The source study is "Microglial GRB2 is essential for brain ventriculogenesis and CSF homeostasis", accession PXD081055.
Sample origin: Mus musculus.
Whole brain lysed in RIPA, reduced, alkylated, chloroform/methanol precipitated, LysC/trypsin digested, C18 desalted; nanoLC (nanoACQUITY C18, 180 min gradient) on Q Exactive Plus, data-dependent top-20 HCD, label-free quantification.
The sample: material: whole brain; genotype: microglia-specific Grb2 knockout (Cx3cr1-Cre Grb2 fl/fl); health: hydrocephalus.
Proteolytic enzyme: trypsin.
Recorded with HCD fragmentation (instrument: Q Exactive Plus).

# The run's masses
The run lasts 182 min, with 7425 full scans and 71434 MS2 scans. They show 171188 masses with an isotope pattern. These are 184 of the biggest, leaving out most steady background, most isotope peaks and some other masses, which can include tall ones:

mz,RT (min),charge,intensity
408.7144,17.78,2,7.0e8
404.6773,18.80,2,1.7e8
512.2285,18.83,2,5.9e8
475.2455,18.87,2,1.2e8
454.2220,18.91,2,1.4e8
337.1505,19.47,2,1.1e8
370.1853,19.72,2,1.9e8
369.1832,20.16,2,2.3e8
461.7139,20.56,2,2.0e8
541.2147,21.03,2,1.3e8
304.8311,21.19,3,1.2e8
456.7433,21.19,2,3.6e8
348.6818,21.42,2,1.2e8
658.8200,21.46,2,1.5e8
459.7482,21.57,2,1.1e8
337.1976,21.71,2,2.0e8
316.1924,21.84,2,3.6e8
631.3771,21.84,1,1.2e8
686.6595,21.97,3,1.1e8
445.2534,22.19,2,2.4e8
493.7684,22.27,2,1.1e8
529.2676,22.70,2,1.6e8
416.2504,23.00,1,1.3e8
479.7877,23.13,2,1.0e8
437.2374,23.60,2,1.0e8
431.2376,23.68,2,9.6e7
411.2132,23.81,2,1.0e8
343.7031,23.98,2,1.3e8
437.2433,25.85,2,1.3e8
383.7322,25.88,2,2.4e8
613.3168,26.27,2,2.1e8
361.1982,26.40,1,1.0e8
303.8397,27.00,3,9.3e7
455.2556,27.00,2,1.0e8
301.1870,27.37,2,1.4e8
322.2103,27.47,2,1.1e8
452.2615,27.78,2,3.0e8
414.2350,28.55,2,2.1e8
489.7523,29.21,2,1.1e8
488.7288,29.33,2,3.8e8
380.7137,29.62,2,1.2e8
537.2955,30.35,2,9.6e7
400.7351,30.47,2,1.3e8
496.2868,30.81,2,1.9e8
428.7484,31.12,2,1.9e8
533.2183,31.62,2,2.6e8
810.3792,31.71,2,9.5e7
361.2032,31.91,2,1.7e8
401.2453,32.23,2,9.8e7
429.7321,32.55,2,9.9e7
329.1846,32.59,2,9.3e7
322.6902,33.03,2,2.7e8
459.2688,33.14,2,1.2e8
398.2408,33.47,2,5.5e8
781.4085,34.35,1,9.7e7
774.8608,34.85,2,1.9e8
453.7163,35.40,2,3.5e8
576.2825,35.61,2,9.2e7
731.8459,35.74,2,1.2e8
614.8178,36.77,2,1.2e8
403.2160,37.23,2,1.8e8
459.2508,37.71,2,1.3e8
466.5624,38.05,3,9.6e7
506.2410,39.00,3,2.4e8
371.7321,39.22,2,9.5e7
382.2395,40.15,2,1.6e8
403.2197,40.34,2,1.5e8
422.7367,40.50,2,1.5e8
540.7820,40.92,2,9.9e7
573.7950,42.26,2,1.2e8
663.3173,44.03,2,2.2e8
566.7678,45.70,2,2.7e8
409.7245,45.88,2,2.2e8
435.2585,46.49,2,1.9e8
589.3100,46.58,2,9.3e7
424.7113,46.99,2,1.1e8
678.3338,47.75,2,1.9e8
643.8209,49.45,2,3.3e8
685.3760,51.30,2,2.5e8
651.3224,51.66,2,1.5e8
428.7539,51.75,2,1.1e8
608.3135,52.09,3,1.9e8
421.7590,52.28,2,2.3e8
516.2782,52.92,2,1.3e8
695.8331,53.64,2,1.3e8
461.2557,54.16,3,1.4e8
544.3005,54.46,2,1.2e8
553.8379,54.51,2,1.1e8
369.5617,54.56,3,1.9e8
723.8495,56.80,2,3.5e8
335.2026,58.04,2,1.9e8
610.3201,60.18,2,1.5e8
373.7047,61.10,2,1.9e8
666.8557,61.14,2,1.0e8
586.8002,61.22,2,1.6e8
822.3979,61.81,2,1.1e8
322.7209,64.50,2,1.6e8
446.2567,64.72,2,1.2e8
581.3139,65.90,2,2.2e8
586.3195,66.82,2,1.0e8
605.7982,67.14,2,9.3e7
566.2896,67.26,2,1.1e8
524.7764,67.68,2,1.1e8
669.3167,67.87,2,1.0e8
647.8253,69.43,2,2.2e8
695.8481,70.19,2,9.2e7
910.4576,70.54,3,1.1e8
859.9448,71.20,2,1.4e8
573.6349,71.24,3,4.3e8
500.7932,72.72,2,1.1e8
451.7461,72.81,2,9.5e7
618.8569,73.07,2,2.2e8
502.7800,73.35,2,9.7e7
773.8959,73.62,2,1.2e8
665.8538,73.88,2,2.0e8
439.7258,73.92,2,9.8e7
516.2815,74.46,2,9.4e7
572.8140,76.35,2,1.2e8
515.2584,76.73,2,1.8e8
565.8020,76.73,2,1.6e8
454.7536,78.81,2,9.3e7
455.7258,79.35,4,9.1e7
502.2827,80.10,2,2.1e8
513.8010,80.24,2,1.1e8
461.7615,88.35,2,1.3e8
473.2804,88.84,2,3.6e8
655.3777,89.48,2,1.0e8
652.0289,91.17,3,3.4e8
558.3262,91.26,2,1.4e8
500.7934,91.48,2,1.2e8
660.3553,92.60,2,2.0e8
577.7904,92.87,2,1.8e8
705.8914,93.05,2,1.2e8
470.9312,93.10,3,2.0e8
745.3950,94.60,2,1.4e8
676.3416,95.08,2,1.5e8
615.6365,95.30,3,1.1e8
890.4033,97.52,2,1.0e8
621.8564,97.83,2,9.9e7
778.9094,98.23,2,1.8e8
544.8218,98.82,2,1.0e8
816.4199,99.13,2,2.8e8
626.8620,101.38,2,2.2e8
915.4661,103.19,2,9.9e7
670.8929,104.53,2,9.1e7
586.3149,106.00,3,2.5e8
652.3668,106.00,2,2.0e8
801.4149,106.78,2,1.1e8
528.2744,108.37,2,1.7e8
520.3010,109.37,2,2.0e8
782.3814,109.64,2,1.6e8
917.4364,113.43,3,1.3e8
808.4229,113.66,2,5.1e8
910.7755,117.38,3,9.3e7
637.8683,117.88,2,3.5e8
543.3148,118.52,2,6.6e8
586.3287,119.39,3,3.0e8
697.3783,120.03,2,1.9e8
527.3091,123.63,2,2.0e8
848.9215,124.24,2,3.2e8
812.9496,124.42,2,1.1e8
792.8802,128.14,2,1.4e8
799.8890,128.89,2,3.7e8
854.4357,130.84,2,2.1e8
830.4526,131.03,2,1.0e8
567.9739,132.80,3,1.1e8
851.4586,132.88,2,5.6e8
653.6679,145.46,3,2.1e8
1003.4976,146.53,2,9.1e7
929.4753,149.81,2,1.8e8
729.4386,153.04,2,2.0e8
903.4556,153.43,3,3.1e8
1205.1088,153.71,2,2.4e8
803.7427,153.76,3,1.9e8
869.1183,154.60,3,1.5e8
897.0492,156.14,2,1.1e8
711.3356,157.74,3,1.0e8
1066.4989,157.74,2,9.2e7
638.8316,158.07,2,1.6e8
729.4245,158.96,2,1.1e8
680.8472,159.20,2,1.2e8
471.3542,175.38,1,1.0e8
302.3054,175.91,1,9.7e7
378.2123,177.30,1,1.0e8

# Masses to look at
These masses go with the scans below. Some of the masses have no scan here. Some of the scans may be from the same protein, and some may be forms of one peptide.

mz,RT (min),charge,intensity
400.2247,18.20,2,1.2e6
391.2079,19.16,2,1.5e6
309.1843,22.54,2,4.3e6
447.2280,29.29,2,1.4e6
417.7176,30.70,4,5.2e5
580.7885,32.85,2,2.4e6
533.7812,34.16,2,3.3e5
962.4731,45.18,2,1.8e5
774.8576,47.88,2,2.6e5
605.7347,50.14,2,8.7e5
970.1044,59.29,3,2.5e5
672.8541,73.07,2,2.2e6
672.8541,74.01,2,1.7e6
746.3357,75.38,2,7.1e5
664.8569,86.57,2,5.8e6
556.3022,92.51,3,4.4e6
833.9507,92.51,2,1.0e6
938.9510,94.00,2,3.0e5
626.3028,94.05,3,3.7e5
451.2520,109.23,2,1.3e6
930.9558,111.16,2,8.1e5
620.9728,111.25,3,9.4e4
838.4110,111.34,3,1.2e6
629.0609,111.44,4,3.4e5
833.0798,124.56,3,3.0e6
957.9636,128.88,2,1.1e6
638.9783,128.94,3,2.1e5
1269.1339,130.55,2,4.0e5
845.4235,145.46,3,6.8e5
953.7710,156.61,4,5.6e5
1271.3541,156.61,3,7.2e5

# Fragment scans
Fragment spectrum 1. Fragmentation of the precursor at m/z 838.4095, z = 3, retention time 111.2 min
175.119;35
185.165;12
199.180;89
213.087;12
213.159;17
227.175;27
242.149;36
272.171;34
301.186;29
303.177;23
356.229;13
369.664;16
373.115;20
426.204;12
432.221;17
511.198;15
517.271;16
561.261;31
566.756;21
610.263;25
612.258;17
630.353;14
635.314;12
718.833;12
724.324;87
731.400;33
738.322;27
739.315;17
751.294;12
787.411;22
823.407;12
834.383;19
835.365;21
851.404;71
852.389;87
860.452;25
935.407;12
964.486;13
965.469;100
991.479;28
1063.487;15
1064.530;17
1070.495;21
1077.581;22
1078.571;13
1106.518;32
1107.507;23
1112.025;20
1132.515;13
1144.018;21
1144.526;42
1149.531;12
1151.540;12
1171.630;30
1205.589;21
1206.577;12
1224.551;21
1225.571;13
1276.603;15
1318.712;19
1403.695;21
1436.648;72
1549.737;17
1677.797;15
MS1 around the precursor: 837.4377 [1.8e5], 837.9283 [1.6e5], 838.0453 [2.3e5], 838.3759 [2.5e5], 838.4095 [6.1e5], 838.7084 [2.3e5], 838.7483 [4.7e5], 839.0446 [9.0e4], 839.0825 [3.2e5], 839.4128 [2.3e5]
Match: LIPM(+15.99)EHVQLPDC(+57.02)VLQYEEQR
Probability correct: 99%
Lower-ranked matches: none found
Fragment ions:
y1 175.119
internal VL-CO 185.165
a2 199.180
internal PD 213.087
internal VL 213.159
b2 227.175
internal QL 242.149
y2 303.177
internal PDC(+57.02) 373.115
y3 432.221
internal PM(+15.99)EH 511.198
y4 561.261
internal PM(+15.99)EHV 610.263
y11²⁺ 718.833
y5 724.324
internal PM(+15.99)EHVQ 738.322
y6-H2O 834.383
y6-NH3 835.365
y6 852.389
b8 964.486
y7 965.469
y8 1064.530
b9 1077.581
y18-CH4SO²⁺ 1112.025
y18²⁺ 1144.018
y18²⁺ 13C 1144.526
y9-H2O 1206.577
y9 1224.551
y11 1436.648
y12 1549.737
y13 1677.797

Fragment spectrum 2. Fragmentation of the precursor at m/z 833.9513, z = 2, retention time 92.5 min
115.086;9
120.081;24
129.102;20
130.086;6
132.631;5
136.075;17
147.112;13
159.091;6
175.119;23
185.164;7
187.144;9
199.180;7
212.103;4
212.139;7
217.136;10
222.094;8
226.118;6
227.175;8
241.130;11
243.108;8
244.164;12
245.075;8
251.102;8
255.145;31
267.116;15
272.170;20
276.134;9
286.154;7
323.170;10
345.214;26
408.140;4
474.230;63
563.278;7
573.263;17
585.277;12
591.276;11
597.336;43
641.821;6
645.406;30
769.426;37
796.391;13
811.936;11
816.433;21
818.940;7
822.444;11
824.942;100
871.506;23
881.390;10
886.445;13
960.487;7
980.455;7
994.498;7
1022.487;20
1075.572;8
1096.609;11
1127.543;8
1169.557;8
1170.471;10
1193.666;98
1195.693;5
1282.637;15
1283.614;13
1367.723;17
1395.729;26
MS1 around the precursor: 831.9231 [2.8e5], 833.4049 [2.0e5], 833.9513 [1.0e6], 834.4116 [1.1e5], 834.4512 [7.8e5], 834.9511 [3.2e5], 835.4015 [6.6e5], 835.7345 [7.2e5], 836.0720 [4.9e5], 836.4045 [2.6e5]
Match: ESTRPPQPEFLLPR
Probability correct: 99%
Lower-ranked matches: none found
Fragment ions:
immonium F 120.081
y1 175.119
internal LL-CO 199.180
internal PQ 226.118
internal LL 227.175
y2-NH3 255.145
y2 272.170
internal PPQ 323.170
b4 474.230
b10²⁺ 585.277
y10²⁺ 597.336
b11²⁺ 641.821
y5 645.406
y13²⁺ 769.426
b7 796.391
precursor-H2O²⁺ 824.942
y7 871.506
a9 994.498
b9 1022.487
y9 1096.609
b10 1169.557
y10 1193.666
b11 1282.637
a12 1367.723
b12 1395.729

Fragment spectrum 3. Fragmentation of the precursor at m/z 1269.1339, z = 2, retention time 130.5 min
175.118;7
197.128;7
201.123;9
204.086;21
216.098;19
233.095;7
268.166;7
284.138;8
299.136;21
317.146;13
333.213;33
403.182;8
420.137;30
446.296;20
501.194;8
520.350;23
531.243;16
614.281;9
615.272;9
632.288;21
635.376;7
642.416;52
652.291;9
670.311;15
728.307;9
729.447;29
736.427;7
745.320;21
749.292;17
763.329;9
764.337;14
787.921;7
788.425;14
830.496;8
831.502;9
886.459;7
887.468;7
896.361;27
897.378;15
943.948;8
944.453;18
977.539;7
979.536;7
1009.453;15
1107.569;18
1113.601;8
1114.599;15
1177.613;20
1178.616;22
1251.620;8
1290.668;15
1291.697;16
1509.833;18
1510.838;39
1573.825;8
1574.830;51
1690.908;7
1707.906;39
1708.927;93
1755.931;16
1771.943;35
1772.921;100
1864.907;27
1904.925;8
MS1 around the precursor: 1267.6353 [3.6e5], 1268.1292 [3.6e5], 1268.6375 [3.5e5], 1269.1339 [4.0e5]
Match: LSDSQTMPTPWLAEM(+15.99)TSPVISVK with an M+3 precursor
Probability correct: 99%
Lower-ranked matches: none found
Fragment ions:
b2 201.123
internal SQT-H2O 299.136
internal SQT 317.146
y3 333.213
b4 403.182
y4 446.296
b5 531.243
b6-H2O 614.281
b6 632.288
y6 642.416
y7 729.447
b7-H2O 745.320
b7 763.329
b7 13C 764.337
y8 830.496
y8 13C 831.502
y16²⁺ 886.459
y9 977.539
y11 1177.613
y11 13C 1178.616
y14-CH4SO 1509.833
y14-CH4SO 13C 1510.838
y14 1573.825
y14 13C 1574.830

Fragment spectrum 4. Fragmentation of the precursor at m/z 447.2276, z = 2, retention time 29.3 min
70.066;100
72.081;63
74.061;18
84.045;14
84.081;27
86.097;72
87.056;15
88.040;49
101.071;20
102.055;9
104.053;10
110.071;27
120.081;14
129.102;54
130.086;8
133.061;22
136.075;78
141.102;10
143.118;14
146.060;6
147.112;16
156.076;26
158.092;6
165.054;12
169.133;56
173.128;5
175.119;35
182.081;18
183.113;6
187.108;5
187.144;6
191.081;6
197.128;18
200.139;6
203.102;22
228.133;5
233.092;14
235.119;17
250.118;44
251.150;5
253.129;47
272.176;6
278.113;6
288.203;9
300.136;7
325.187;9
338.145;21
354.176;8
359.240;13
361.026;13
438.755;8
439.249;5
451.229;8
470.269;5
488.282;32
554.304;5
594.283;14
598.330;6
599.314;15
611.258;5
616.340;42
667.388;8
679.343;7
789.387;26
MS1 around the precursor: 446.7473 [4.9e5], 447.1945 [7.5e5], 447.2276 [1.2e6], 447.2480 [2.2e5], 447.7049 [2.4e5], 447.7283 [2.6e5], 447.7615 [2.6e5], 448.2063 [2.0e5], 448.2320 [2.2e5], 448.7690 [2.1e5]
Match: NYQEALR
Probability correct: 99%
Lower-ranked matches: none found
Fragment ions:
immonium E-H2O 84.045
immonium L/I 86.097
a1 87.056
immonium Q 101.071
immonium E 102.055
immonium Y 136.075
y1-NH3 158.092
y1 175.119
a2 250.118
b2 278.113
y2 288.203
y3 359.240
y4-H2O 470.269
y4 488.282
y5-H2O 598.330
y5-NH3 599.314
y5 616.340

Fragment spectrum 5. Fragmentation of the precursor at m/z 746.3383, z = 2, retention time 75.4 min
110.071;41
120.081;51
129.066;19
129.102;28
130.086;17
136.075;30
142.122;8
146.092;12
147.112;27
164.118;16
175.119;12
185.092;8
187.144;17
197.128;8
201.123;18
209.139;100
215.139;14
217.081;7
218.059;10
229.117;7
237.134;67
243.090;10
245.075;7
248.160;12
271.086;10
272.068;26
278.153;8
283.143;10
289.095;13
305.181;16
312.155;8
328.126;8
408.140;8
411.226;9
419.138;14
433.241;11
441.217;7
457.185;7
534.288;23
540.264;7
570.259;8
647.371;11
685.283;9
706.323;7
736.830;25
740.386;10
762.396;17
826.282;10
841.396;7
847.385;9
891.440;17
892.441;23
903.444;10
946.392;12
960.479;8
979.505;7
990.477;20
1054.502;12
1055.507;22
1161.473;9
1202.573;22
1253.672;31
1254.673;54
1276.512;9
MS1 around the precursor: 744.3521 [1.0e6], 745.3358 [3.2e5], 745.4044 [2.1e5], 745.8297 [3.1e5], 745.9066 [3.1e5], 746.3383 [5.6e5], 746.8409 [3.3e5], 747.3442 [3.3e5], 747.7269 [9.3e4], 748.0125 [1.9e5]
Match: GC(+57.02)NGLSYSLEYTK
Probability correct: 90%
Lower-ranked matches: none found
Fragment ions:
y1-H2O 129.102
y1-NH3 130.086
immonium Y 136.075
y1 147.112
b2 218.059
y2 248.160
y3 411.226
y4 540.264
y6 740.386
y7 903.444
y8 990.477
Apparently also in the isolation window: QC(+57.02)FYEDITQGTK, charge 2, m/z 745.34; its peaks: b2 289.095, y3 305.181, y4 433.241, y5 534.288, y6 647.371, y7 762.396, y8 891.440, y9 1054.502

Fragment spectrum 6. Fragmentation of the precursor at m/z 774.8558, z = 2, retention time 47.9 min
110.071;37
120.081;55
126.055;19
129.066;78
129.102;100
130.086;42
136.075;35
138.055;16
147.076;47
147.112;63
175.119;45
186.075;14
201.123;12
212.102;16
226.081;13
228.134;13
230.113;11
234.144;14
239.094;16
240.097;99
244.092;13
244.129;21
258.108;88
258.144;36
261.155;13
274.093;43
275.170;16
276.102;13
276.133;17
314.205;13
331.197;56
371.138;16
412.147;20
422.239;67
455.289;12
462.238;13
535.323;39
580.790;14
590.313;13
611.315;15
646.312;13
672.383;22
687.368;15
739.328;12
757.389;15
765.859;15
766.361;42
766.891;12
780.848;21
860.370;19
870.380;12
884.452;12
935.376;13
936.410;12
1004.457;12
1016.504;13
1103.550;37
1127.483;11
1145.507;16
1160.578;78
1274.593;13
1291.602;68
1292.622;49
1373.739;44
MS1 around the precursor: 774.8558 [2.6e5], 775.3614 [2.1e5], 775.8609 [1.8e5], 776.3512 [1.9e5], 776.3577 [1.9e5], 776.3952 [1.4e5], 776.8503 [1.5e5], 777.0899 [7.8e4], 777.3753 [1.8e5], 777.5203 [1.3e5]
Match: EQMGSDQTHLFQK
Probability correct: 99%
Lower-ranked matches: none found
Fragment ions:
immonium H 110.071
immonium F 120.081
y1-H2O 129.102
y1-NH3 130.086
y1 147.112
a2 230.113
b2-H2O 240.097
internal DQ 244.092
b2 258.108
y2-NH3 258.144
y2 275.170
internal MGS 276.102
internal FQ 276.133
b3-H2O 371.138
y3 422.239
y4 535.323
y10²⁺ 580.790
y11²⁺ 646.312
y5 672.383
precursor-H2O²⁺ 765.859
y7-NH3 884.452
y8 1016.504
y9 1103.550
b10 1127.483
y10 1160.578
y11-NH3 1274.593
y11 1291.602

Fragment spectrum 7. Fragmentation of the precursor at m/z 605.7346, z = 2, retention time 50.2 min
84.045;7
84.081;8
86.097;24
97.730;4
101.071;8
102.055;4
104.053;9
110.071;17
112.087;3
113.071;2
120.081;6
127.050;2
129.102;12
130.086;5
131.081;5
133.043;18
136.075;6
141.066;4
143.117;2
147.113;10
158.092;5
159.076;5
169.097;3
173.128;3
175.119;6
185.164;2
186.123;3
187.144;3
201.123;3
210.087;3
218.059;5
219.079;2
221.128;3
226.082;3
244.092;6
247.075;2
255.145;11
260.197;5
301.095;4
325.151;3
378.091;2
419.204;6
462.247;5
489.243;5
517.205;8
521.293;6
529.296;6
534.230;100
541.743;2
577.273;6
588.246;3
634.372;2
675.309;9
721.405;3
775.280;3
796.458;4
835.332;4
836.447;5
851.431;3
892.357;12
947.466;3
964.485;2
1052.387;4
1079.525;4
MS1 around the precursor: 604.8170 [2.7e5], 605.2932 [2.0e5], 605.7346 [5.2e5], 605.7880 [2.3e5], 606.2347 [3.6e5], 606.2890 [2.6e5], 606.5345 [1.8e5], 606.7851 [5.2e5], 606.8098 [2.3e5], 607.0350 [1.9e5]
Match: GTC(+57.02)GC(+57.02)GESFHV
Probability correct: 99%
Lower-ranked matches: none found
Fragment ions:
immonium E-H2O 84.045
immonium E 102.055
immonium H 110.071
immonium F 120.081
a2 131.081
immonium C(cam) 133.043
b2-H2O 141.066
b2 159.076
y2 255.145
b3-H2O 301.095
y4 489.243
y6 675.309
y7 835.332
y8 892.357
y9 1052.387

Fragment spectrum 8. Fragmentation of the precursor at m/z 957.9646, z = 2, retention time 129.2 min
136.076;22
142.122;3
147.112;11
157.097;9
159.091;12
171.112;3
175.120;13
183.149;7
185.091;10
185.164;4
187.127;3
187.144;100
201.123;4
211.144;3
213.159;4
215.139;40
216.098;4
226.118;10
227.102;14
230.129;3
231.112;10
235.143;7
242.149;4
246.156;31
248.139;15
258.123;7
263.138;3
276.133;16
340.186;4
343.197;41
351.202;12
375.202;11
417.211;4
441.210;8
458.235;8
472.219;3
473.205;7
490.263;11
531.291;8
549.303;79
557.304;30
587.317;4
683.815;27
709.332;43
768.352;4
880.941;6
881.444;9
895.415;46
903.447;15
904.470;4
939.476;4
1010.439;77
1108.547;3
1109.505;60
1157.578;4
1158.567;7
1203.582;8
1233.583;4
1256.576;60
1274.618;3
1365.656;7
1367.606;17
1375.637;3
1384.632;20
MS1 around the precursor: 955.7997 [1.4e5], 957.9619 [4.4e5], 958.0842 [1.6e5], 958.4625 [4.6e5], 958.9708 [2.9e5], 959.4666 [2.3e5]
Match: SRTSVQFVDWC(+57.02)PTGFK
Probability correct: 99%
Lower-ranked matches: none found
Fragment ions:
y1 147.112
immonium W 159.091
internal QF-CO 248.139
internal QF 276.133
y3 351.202
internal VQF 375.202
b5 531.291
y5 549.303
b11²⁺ 683.815
y6 709.332
y7 895.415
y8 1010.439
y9 1109.505
y10 1256.576
y11-NH3 1367.606
y11 1384.632

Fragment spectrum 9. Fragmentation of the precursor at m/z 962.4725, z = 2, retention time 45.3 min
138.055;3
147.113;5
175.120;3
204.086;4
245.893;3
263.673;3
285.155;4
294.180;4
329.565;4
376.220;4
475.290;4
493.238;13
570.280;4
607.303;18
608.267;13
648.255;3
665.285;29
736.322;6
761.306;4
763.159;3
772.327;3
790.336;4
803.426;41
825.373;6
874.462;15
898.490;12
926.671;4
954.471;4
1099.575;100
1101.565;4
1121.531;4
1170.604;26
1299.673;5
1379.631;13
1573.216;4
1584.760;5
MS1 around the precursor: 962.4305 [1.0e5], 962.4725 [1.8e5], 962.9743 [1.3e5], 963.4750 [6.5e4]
Match: EPLGNDGAAPGAAPVSGSAASK
Probability correct: 90%
Lower-ranked matches: none found
Fragment ions:
y1 147.113
internal LGN 285.155
y4 376.220
b5-H2O 493.238
y7 607.303
b6-H2O 608.267
b7-H2O 665.285
b8-H2O 736.322
y9 803.426
b9 825.373
y10 874.462
y13 1099.575
b13 1121.531
y14 1170.604
y19 1584.760

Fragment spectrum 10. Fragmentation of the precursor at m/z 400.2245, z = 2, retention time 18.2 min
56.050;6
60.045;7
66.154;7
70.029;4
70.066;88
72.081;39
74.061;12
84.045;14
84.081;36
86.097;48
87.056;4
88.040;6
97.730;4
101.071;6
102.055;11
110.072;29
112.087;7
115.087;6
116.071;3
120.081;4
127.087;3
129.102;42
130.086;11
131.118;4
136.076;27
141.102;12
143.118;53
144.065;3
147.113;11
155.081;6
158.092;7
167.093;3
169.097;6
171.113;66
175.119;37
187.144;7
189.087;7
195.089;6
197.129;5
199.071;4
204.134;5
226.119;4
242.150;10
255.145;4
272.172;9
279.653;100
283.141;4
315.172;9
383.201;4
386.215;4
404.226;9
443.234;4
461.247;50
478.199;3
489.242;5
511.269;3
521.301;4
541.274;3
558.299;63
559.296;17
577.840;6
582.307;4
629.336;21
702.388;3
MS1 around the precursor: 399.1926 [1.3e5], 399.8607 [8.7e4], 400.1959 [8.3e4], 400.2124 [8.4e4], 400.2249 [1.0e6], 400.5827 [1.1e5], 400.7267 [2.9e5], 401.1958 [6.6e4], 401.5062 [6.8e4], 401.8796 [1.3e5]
Match: AVAPGGATR
Probability correct: 75%
Lower-ranked matches: none found
Fragment ions:
immonium P 70.066
immonium V 72.081
immonium T 74.061
immonium R-NH3 112.087
internal PG-CO 127.087
internal AP-CO 141.102
a2 143.118
internal PG 155.081
y1-NH3 158.092
internal AP 169.097
b2 171.113
y1 175.119
internal APG 226.119
b3 242.150
y6²⁺ 279.653
internal APGG 283.141
y7²⁺ 315.172
y4-H2O 386.215
y4 404.226
y5-H2O 443.234
y5 461.247
y6-NH3 541.274
y6 558.299
y7 629.336

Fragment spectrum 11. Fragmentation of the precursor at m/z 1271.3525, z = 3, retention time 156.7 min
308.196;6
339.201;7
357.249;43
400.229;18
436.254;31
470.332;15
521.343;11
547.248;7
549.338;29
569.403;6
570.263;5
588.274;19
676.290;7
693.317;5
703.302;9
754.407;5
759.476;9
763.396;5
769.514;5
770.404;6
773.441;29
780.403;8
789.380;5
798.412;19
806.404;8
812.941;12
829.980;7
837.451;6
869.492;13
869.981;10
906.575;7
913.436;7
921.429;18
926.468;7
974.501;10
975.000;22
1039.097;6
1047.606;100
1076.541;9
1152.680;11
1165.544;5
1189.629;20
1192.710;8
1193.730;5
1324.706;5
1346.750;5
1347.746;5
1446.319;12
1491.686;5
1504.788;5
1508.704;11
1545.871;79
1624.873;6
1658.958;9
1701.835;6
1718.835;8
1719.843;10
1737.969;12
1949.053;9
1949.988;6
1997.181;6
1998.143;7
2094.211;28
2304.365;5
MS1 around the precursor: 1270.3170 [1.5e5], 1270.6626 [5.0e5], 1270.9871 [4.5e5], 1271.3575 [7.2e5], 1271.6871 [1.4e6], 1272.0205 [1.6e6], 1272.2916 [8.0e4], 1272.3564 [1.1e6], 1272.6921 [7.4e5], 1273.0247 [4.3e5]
Match: LSSSFGNLDPFGTGQPLPPLQIPQQSAQHSIVLPLK
Probability correct: 90%
Lower-ranked matches: none found
Fragment ions:
internal PLP 308.196
internal QPL 339.201
y3 357.249
internal QPLP 436.254
y4 470.332
internal PPLQI 549.338
y5 569.403
internal PFGTGQ 588.274
b7-NH3 676.290
b7 693.317
y7 769.514
y14²⁺ 773.441
b8-NH3 789.380
b8 806.404
y15²⁺ 829.980
y8 906.575
b9 921.429
y19-NH3²⁺ 1039.097
y19²⁺ 1047.606
y21²⁺ 1152.680
b11 1165.544
y11 1192.710
y27²⁺ 1446.319
b15-NH3 1491.686
b15 1508.704
y14 1545.871
y15 1658.958
b17-NH3 1701.835
b17 1718.835
b17 13C 1719.843
y18 1997.181
y19 2094.211
y21 2304.365

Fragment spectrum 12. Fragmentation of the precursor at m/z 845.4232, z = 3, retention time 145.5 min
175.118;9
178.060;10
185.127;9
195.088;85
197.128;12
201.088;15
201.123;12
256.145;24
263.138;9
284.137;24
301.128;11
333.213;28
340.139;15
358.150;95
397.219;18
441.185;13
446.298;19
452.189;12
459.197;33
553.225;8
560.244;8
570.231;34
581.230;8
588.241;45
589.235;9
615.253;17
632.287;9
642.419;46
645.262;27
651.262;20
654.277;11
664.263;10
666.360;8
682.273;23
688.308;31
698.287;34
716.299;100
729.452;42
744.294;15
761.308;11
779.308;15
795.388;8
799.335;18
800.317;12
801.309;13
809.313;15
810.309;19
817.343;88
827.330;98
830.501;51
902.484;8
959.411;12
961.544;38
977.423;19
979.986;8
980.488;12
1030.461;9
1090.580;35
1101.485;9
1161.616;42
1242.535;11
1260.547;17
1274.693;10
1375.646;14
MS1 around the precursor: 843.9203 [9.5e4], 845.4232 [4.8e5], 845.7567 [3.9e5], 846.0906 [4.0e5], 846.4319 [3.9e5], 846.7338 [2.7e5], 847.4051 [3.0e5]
Match: LSDSQTM(+15.99)PTPWLAEMTSPVISVK
Probability correct: 99%
Lower-ranked matches: none found
Fragment ions:
b2 201.123
y3 333.213
y4 446.298
b6-NH3 615.253
b6 632.287
y6 642.419
internal PTPWLA 666.360
y7 729.452
b7-H2O 761.308
y8 830.501
b9-H2O 959.411
y9 961.544
b9 977.423
y10 1090.580
y11 1161.616
b11-H2O 1242.535
b11 1260.547
y12 1274.693

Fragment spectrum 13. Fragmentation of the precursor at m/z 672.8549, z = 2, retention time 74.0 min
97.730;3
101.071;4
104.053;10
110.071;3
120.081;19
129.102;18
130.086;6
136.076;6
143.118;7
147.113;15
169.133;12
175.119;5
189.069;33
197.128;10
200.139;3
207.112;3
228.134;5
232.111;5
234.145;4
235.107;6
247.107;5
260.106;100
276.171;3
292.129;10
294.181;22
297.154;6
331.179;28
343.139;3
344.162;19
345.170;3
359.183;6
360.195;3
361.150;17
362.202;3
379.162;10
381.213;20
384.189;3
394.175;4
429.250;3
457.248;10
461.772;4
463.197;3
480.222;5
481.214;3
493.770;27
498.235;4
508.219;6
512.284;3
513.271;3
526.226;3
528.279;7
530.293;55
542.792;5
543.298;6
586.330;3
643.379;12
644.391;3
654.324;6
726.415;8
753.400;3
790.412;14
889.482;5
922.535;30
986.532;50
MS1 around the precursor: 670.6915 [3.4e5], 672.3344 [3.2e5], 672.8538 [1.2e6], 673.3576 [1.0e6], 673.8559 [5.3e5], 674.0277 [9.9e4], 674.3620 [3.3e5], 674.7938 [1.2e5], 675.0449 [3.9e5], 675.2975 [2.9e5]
Match: MGAVPVM(+15.99)IPAQSK
Probability correct: 99%
Lower-ranked matches: none found
Fragment ions:
immonium Q 101.071
immonium M 104.053
y1-H2O 129.102
y1-NH3 130.086
y1 147.113
internal VP-CO 169.133
b2 189.069
internal VP 197.128
internal GAV 228.134
a3 232.111
y2 234.145
b3 260.106
internal PAQ 297.154
internal PVM(+15.99) 344.162
internal VM(+15.99)I 360.195
y3 362.202
internal PAQS 384.189
internal PVM(+15.99)I 457.248
y9-CH4SO²⁺ 461.772
y9²⁺ 493.770
y5-H2O 512.284
y5-NH3 513.271
y5 530.293
y10²⁺ 543.298
y6 643.379
y7-CH4SO 726.415
y7 790.412
y8 889.482
y9-CH4SO 922.535
y9 986.532

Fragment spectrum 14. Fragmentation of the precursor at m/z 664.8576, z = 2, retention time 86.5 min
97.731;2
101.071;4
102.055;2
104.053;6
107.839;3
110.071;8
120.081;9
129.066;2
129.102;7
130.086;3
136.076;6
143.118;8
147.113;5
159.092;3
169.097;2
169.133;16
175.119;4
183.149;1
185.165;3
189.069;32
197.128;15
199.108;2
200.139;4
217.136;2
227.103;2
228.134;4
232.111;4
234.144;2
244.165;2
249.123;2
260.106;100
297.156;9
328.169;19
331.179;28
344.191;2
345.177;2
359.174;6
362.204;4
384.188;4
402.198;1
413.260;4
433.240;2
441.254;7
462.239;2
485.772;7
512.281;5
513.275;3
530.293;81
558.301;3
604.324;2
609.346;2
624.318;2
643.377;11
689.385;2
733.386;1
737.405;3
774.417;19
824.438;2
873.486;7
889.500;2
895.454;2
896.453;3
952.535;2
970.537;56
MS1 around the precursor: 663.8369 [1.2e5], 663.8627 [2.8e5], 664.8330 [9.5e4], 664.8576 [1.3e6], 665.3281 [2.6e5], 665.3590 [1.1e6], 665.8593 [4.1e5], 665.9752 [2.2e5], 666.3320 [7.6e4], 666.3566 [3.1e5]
Against scan 13, this peptide measures about 15.99 Da lighter. Shared peaks include that scan's b2, b3, y1, y2, y3, y5 and y6. Shifted by that mass, divided by the ion's charge: scan 13's y7 to 774.417, y8 to 873.486, y9 to 970.537, y9²⁺ to 485.772.
Match: MGAVPVMIPAQSK
Probability correct: 99%
Lower-ranked matches: none found
Fragment ions:
immonium Q 101.071
immonium M 104.053
internal GA 129.066
y1-H2O 129.102
y1-NH3 130.086
y1 147.113
internal PA 169.097
internal VP-CO 169.133
b2 189.069
internal VP 197.128
internal GAV 228.134
a3 232.111
y2 234.144
b3 260.106
internal PAQ 297.156
internal PVM 328.169
a4 331.179
y3-H2O 344.191
y3-NH3 345.177
b4 359.174
y3 362.204
internal PAQS 384.188
y4 433.240
internal PVMI 441.254
y9²⁺ 485.772
y5-H2O 512.281
y5 530.293
internal PVMIPA 609.346
y6 643.377
y7 774.417
y8 873.486
y9-H2O 952.535
y9 970.537

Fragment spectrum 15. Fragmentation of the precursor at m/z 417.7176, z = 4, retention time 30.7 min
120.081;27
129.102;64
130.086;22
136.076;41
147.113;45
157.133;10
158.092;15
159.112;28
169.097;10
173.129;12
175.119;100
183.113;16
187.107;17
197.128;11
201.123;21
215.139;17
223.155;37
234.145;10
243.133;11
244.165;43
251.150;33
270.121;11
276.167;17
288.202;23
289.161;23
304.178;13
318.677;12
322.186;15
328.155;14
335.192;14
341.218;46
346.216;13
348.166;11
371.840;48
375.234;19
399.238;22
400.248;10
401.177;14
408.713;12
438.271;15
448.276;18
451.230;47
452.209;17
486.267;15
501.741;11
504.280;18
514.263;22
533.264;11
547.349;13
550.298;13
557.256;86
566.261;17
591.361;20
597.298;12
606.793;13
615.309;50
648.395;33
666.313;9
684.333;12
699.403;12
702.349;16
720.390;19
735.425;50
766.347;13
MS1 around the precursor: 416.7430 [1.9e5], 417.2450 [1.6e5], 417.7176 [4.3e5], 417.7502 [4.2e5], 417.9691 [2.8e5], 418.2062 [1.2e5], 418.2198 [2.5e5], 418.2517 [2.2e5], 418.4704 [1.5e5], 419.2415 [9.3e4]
Match: EVHHDIREDVPPPK
Probability correct: 90%
Lower-ranked matches: none found
Fragment ions:
y1-H2O 129.102
y1-NH3 130.086
y1 147.113
a2 201.123
y2 244.165
y3 341.218
b3-H2O 348.166
internal IRE 399.238
internal RED 401.177
y4 438.271
internal DIRE 514.263
b9-H2O²⁺ 557.256
b9²⁺ 566.261
b10-H2O²⁺ 606.793

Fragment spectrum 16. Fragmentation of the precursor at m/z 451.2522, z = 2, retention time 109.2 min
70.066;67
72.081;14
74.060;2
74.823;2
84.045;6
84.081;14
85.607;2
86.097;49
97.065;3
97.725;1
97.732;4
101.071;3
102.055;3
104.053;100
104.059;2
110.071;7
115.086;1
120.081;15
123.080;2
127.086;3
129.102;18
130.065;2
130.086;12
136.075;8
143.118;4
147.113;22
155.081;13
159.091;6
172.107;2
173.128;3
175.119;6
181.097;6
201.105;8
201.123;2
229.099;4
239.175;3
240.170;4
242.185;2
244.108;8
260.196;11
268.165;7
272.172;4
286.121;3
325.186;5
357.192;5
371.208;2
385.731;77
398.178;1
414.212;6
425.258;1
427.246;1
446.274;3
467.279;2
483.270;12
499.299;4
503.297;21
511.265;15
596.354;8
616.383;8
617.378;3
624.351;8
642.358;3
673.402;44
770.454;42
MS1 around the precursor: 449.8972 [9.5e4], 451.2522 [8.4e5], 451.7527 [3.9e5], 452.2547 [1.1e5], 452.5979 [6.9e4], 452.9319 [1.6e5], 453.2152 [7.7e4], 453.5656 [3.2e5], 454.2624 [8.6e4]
Match: MPGIGWLK
Probability correct: 99%
Lower-ranked matches: none found
Fragment ions:
immonium P 70.066
immonium K-NH3 84.081
immonium L/I 86.097
immonium M 104.053
internal PG-CO 127.086
y1-H2O 129.102
y1-NH3 130.086
y1 147.113
internal PG 155.081
immonium W 159.091
a2 201.105
b2 229.099
y2-H2O 242.185
internal GW 244.108
y2 260.196
internal PGI 268.165
b3 286.121
internal PGIG 325.186
internal IGW 357.192
y7²⁺ 385.731
internal GIGW 414.212
y3 446.274
y4 503.297
internal PGIGW 511.265
y5 616.383
internal PGIGWL 624.351
y6 673.402
y7 770.454

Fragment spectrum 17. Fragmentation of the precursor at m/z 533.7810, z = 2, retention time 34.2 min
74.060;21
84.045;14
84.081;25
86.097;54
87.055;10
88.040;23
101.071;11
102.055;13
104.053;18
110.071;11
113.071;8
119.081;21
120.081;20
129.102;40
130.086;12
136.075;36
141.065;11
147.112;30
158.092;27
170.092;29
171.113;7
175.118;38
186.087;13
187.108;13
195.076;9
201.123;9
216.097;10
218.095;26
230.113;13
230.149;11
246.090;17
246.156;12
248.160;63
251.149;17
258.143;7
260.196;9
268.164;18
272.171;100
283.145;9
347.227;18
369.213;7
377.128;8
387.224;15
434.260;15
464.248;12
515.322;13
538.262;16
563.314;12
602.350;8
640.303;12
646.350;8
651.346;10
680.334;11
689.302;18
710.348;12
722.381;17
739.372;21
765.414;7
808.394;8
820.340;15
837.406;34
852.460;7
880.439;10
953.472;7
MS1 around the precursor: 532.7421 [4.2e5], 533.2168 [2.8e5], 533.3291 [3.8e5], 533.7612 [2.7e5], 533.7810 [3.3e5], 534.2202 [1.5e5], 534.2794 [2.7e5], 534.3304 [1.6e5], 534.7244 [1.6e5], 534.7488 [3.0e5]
Match: IGSVM(+15.99)VTTSR
Probability correct: 99%
Lower-ranked matches: none found
Fragment ions:
immonium T 74.060
immonium L/I 86.097
immonium M 104.053
y1-NH3 158.092
b2 171.113
y1 175.118
a3 230.149
b3 258.143
y4 464.248
y5 563.314
y6-CH4SO 646.350
y6 710.348
y9 953.472
Apparently also in the isolation window: NADYVQEVK, charge 2, m/z 533.26; its peaks: y1 147.112, b2 186.087, y5 602.350, y6 765.414, b7 820.340, y7 880.439

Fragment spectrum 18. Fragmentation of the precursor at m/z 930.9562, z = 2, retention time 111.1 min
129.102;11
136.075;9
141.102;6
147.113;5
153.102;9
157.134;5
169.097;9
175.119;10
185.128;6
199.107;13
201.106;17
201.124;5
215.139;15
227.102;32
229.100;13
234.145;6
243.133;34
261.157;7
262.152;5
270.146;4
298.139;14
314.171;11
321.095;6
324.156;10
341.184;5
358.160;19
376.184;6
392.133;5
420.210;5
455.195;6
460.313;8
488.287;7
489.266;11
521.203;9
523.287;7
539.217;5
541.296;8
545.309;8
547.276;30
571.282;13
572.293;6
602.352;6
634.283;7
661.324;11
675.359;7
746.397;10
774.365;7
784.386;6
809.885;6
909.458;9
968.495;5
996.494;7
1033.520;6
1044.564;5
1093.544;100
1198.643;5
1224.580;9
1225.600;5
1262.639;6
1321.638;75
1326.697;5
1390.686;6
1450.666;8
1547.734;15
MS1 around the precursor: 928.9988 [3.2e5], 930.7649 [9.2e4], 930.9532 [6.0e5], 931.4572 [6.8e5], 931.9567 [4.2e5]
Match: LEAPEPMPSYAQMLQR
Probability correct: 99%
Lower-ranked matches: none found
Fragment ions:
immonium Y 136.075
internal AP-CO 141.102
internal AP 169.097
y1 175.119
internal PE-CO 199.107
internal PM-CO 201.106
a2 215.139
internal PE 227.102
internal PM 229.100
b2 243.133
internal EAP 298.139
b3 314.171
internal PEP 324.156
internal PEPM 455.195
y9²⁺ 547.276
y11²⁺ 661.324
y5 675.359
y6 746.397
y13²⁺ 774.365
y14²⁺ 809.885
y7 909.458
y8 996.494
y9 1093.544
y10 1224.580
y11 1321.638
y12 1450.666
y13 1547.734

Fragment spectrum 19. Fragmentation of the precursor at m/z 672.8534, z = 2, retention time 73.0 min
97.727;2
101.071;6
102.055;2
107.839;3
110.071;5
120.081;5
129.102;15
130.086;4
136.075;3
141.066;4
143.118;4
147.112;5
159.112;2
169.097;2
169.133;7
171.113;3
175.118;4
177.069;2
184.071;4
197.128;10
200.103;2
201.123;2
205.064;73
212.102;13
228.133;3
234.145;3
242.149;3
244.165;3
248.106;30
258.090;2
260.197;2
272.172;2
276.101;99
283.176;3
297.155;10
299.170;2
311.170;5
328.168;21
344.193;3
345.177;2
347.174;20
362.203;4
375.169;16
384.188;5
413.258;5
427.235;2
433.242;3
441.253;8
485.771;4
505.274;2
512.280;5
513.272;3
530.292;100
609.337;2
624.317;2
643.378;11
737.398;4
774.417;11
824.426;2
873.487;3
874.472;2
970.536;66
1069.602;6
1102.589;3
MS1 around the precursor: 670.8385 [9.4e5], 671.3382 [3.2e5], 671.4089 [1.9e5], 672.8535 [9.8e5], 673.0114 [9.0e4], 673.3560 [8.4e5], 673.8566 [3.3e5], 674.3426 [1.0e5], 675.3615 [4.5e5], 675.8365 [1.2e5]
Same precursor as scan 13. A modification may sit on another residue here, which would move the fragments between the two sites. The peaks in common include that scan's y1, y2, y3, y5 and y6.
Match: M(+15.99)GAVPVMIPAQSK
Probability correct: 99%
Lower-ranked matches: none found
Fragment ions:
immonium Q 101.071
y1-H2O 129.102
y1-NH3 130.086
b2-CH4SO 141.066
internal AV-CO 143.118
y1 147.112
internal PA 169.097
internal VP-CO 169.133
internal AV 171.113
a2 177.069
internal VP 197.128
internal AQ 200.103
b2 205.064
b3-CH4SO 212.102
internal GAV 228.133
y2 234.145
a3 248.106
b3-H2O 258.090
b3 276.101
internal PAQ 297.155
b4-CH4SO 311.170
internal PVM 328.168
y3-H2O 344.193
y3-NH3 345.177
a4 347.174
y3 362.203
b4 375.169
internal PAQS 384.188
internal VPVM 427.235
y4 433.242
internal PVMI 441.253
y9²⁺ 485.771
y5-H2O 512.280
y5 530.292
y6 643.378
y7 774.417
y8 873.487
y9 970.536
y10 1069.602

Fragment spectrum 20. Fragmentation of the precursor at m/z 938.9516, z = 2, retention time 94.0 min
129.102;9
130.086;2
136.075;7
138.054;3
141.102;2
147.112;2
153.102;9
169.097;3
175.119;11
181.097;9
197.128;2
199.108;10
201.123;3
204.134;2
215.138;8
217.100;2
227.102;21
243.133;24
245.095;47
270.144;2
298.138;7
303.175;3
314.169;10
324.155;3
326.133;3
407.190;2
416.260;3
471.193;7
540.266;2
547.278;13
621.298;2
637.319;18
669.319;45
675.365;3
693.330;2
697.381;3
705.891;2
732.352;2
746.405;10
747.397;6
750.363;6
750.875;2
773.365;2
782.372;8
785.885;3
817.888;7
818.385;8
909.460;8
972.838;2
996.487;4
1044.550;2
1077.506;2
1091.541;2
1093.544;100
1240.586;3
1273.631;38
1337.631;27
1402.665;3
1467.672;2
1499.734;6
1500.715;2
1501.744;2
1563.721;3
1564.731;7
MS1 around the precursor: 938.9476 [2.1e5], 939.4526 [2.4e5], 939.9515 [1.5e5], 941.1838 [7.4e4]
Compared with scan 18, this peptide measures about 15.99 Da heavier. Shared peaks include that scan's b3, y1, y5, y6, y7, y8, y9 and y9²⁺. Moved by the same mass, divided by the ion's charge: scan 18's y10 to 1240.586, y11 to 1337.631, y11²⁺ to 669.319, y13 to 1563.721, y13²⁺ to 782.372.
Match: LEAPEPM(+15.99)PSYAQMLQR
Probability correct: 99%
Lower-ranked matches: none found
Fragment ions:
immonium Y 136.075
internal AP-CO 141.102
internal AP 169.097
y1 175.119
internal PE-CO 199.108
a2 215.138
internal PM(+15.99)-CO 217.100
internal PE 227.102
b2 243.133
internal PM(+15.99) 245.095
internal EAP 298.138
y2 303.175
b3 314.169
internal PEP 324.155
y3 416.260
internal PEPM(+15.99) 471.193
b5 540.266
y9²⁺ 547.278
b6 637.319
y11²⁺ 669.319
y5 675.365
y6 746.405
y13-CH4SO²⁺ 750.363
y13-H2O²⁺ 773.365
y13²⁺ 782.372
y14-CH4SO²⁺ 785.885
y14²⁺ 817.888
y14²⁺ 13C 818.385
y7 909.460
y8 996.487
y9 1093.544
y10 1240.586
y11-CH4SO 1273.631
y11 1337.631
y13-CH4SO 1499.734
y13 1563.721

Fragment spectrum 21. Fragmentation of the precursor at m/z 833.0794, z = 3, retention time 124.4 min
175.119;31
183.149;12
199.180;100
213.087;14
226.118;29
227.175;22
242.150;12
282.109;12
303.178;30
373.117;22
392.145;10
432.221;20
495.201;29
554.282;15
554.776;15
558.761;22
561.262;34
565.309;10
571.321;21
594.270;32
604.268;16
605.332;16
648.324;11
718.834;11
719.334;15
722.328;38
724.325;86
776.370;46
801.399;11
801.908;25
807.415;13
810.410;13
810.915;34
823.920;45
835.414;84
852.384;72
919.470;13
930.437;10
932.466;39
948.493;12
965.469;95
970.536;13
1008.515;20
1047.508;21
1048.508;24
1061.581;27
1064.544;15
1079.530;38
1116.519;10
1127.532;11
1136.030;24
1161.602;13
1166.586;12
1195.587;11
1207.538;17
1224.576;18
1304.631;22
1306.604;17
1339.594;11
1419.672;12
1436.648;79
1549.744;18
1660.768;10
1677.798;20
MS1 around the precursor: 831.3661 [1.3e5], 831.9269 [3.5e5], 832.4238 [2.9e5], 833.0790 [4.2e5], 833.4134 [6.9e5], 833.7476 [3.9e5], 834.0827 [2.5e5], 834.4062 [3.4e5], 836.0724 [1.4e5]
Compared with scan 1, the neutral mass is about 15.99 Da lighter. The peaks in common include scan 1's y6, y7, y8, y9, y11, y11²⁺, y12 and y13. Shifted by that mass, divided by the ion's charge: that scan's b8 to 948.493, b9 to 1061.581, y18²⁺ to 1136.030.
Match: LIPMEHVQLPDC(+57.02)VLQYEEQR
Probability correct: 99%
Lower-ranked matches: none found
Fragment ions:
y1 175.119
a2 199.180
internal PD 213.087
b2 227.175
internal QL 242.150
y2 303.178
internal PDC(+57.02) 373.117
y3 432.221
internal PMEH 495.201
y4 561.262
internal PMEHV 594.270
y11²⁺ 718.834
y11²⁺ 13C 719.334
internal PMEHVQ 722.328
y5 724.325
y6 852.384
b8 948.493
y7 965.469
y8-NH3 1047.508
y8-NH3 13C 1048.508
b9 1061.581
y8 1064.544
y18²⁺ 1136.030
y9-NH3 1207.538
y9 1224.576
y10 1339.594
y11 1436.648
y12 1549.744
y13-NH3 1660.768
y13 1677.798

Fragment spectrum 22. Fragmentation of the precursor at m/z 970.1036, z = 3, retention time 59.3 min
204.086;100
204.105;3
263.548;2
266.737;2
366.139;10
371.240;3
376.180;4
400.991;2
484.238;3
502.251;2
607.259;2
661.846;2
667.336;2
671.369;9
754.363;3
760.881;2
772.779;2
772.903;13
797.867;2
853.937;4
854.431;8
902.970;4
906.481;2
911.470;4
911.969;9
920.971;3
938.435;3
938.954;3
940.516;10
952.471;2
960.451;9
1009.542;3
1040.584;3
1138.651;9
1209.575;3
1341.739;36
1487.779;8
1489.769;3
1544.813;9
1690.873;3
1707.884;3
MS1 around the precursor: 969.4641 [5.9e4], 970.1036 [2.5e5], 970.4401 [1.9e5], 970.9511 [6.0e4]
Match: unassigned

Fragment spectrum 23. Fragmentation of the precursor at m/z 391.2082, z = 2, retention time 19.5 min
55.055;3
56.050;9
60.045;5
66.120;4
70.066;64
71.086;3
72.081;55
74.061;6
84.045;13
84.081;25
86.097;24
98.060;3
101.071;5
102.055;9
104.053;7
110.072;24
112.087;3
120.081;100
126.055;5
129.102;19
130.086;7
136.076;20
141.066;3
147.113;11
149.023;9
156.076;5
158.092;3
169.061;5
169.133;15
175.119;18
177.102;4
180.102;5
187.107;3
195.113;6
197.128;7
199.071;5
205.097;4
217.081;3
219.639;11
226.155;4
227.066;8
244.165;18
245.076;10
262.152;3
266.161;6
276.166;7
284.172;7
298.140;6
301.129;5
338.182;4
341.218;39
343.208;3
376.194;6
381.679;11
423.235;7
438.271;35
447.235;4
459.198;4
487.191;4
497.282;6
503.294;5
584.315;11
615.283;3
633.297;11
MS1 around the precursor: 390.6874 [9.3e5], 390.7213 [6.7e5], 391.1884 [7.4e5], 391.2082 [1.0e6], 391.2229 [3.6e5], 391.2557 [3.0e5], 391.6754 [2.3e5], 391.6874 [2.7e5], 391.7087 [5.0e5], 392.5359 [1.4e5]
Compared with scan 15, this peptide measures about 886.44 Da lighter. Recurring here: scan 15's y1, y2, y3 and y4.
Match: EDVPPPK
Probability correct: 99%
Lower-ranked matches: none found
Fragment ions:
immonium P 70.066
immonium V 72.081
immonium E-H2O 84.045
immonium K-NH3 84.081
a1 102.055
y1-H2O 129.102
y1-NH3 130.086
y1 147.113
a2 217.081
y4²⁺ 219.639
y2-H2O 226.155
b2-H2O 227.066
y2 244.165
b2 245.076
y3 341.218
y4 438.271

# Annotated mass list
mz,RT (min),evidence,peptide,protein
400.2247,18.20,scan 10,AVAPGGATR (uncertain),-
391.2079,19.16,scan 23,EDVPPPK,Cxadr
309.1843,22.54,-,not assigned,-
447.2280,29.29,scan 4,NYQEALR,Vps11
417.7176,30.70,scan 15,EVHHDIREDVPPPK,Cxadr
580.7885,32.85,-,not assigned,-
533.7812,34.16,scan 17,IGSVM(+15.99)VTTSR,Avl9
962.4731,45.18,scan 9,EPLGNDGAAPGAAPVSGSAASK,Vps11
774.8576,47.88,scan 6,EQMGSDQTHLFQK,Avl9
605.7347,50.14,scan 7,GTC(+57.02)GC(+57.02)GESFHV,Isca1
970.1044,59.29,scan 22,not assigned,-
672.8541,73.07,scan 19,M(+15.99)GAVPVMIPAQSK,Cxadr
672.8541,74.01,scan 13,MGAVPVM(+15.99)IPAQSK,Cxadr
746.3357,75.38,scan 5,GC(+57.02)NGLSYSLEYTK,Isca1
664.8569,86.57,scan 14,MGAVPVMIPAQSK,Cxadr
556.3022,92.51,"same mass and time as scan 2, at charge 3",ESTRPPQPEFLLPR,Atcay
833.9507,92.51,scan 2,ESTRPPQPEFLLPR,Atcay
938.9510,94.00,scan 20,LEAPEPM(+15.99)PSYAQMLQR,Cers1
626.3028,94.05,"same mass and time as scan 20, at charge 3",LEAPEPM(+15.99)PSYAQMLQR,Cers1
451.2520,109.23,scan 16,MPGIGWLK,Atcay
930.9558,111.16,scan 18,LEAPEPMPSYAQMLQR,Cers1
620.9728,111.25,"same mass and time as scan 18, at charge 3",LEAPEPMPSYAQMLQR,Cers1
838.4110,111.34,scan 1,LIPM(+15.99)EHVQLPDC(+57.02)VLQYEEQR,Atcay
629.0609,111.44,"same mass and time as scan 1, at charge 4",LIPM(+15.99)EHVQLPDC(+57.02)VLQYEEQR,Atcay
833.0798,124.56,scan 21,LIPMEHVQLPDC(+57.02)VLQYEEQR,Atcay
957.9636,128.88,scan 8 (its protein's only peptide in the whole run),SRTSVQFVDWC(+57.02)PTGFK,Tubal3 (rests on one peptide)
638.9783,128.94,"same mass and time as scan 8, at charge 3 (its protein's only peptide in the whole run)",SRTSVQFVDWC(+57.02)PTGFK,Tubal3 (rests on one peptide)
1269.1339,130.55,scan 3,LSDSQTMPTPWLAEM(+15.99)TSPVISVK with an M+3 precursor,Cxadr
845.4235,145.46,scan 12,LSDSQTM(+15.99)PTPWLAEMTSPVISVK,Cxadr
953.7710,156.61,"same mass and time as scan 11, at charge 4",LSSSFGNLDPFGTGQPLPPLQIPQQSAQHSIVLPLK,Sec31a
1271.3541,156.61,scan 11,LSSSFGNLDPFGTGQPLPPLQIPQQSAQHSIVLPLK,Sec31a

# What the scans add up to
- Scans 1, 2, 16 and 21: 3 peptides of Caytaxin (Atcay, Q8BHE3). These scans cover residues 244-251, 308-327 and 333-346 of its 372 residues.
- Scans 3, 12, 13, 14, 15, 19 and 23: 4 peptides of Coxsackievirus and adenovirus receptor homolog (Cxadr, P97792). These scans cover residues 178-200, 272-285 and 348-360 of its 365 residues.
- Scans 4 and 9: 2 peptides of Vacuolar protein sorting-associated protein 11 homolog (Vps11, Q91W86). These scans cover residues 20-41 and 525-531 of its 941 residues.
- Scans 5 and 7: 2 peptides of Iron-sulfur cluster assembly 1 homolog, mitochondrial (Isca1, Q9D924). These scans cover residues 56-68 and 119-129 of its 129 residues.
- Scans 6 and 17: 2 peptides of Late secretory pathway protein AVL9 homolog (Avl9, Q80U56). These scans cover residues 349-361 and 593-602 of its 649 residues.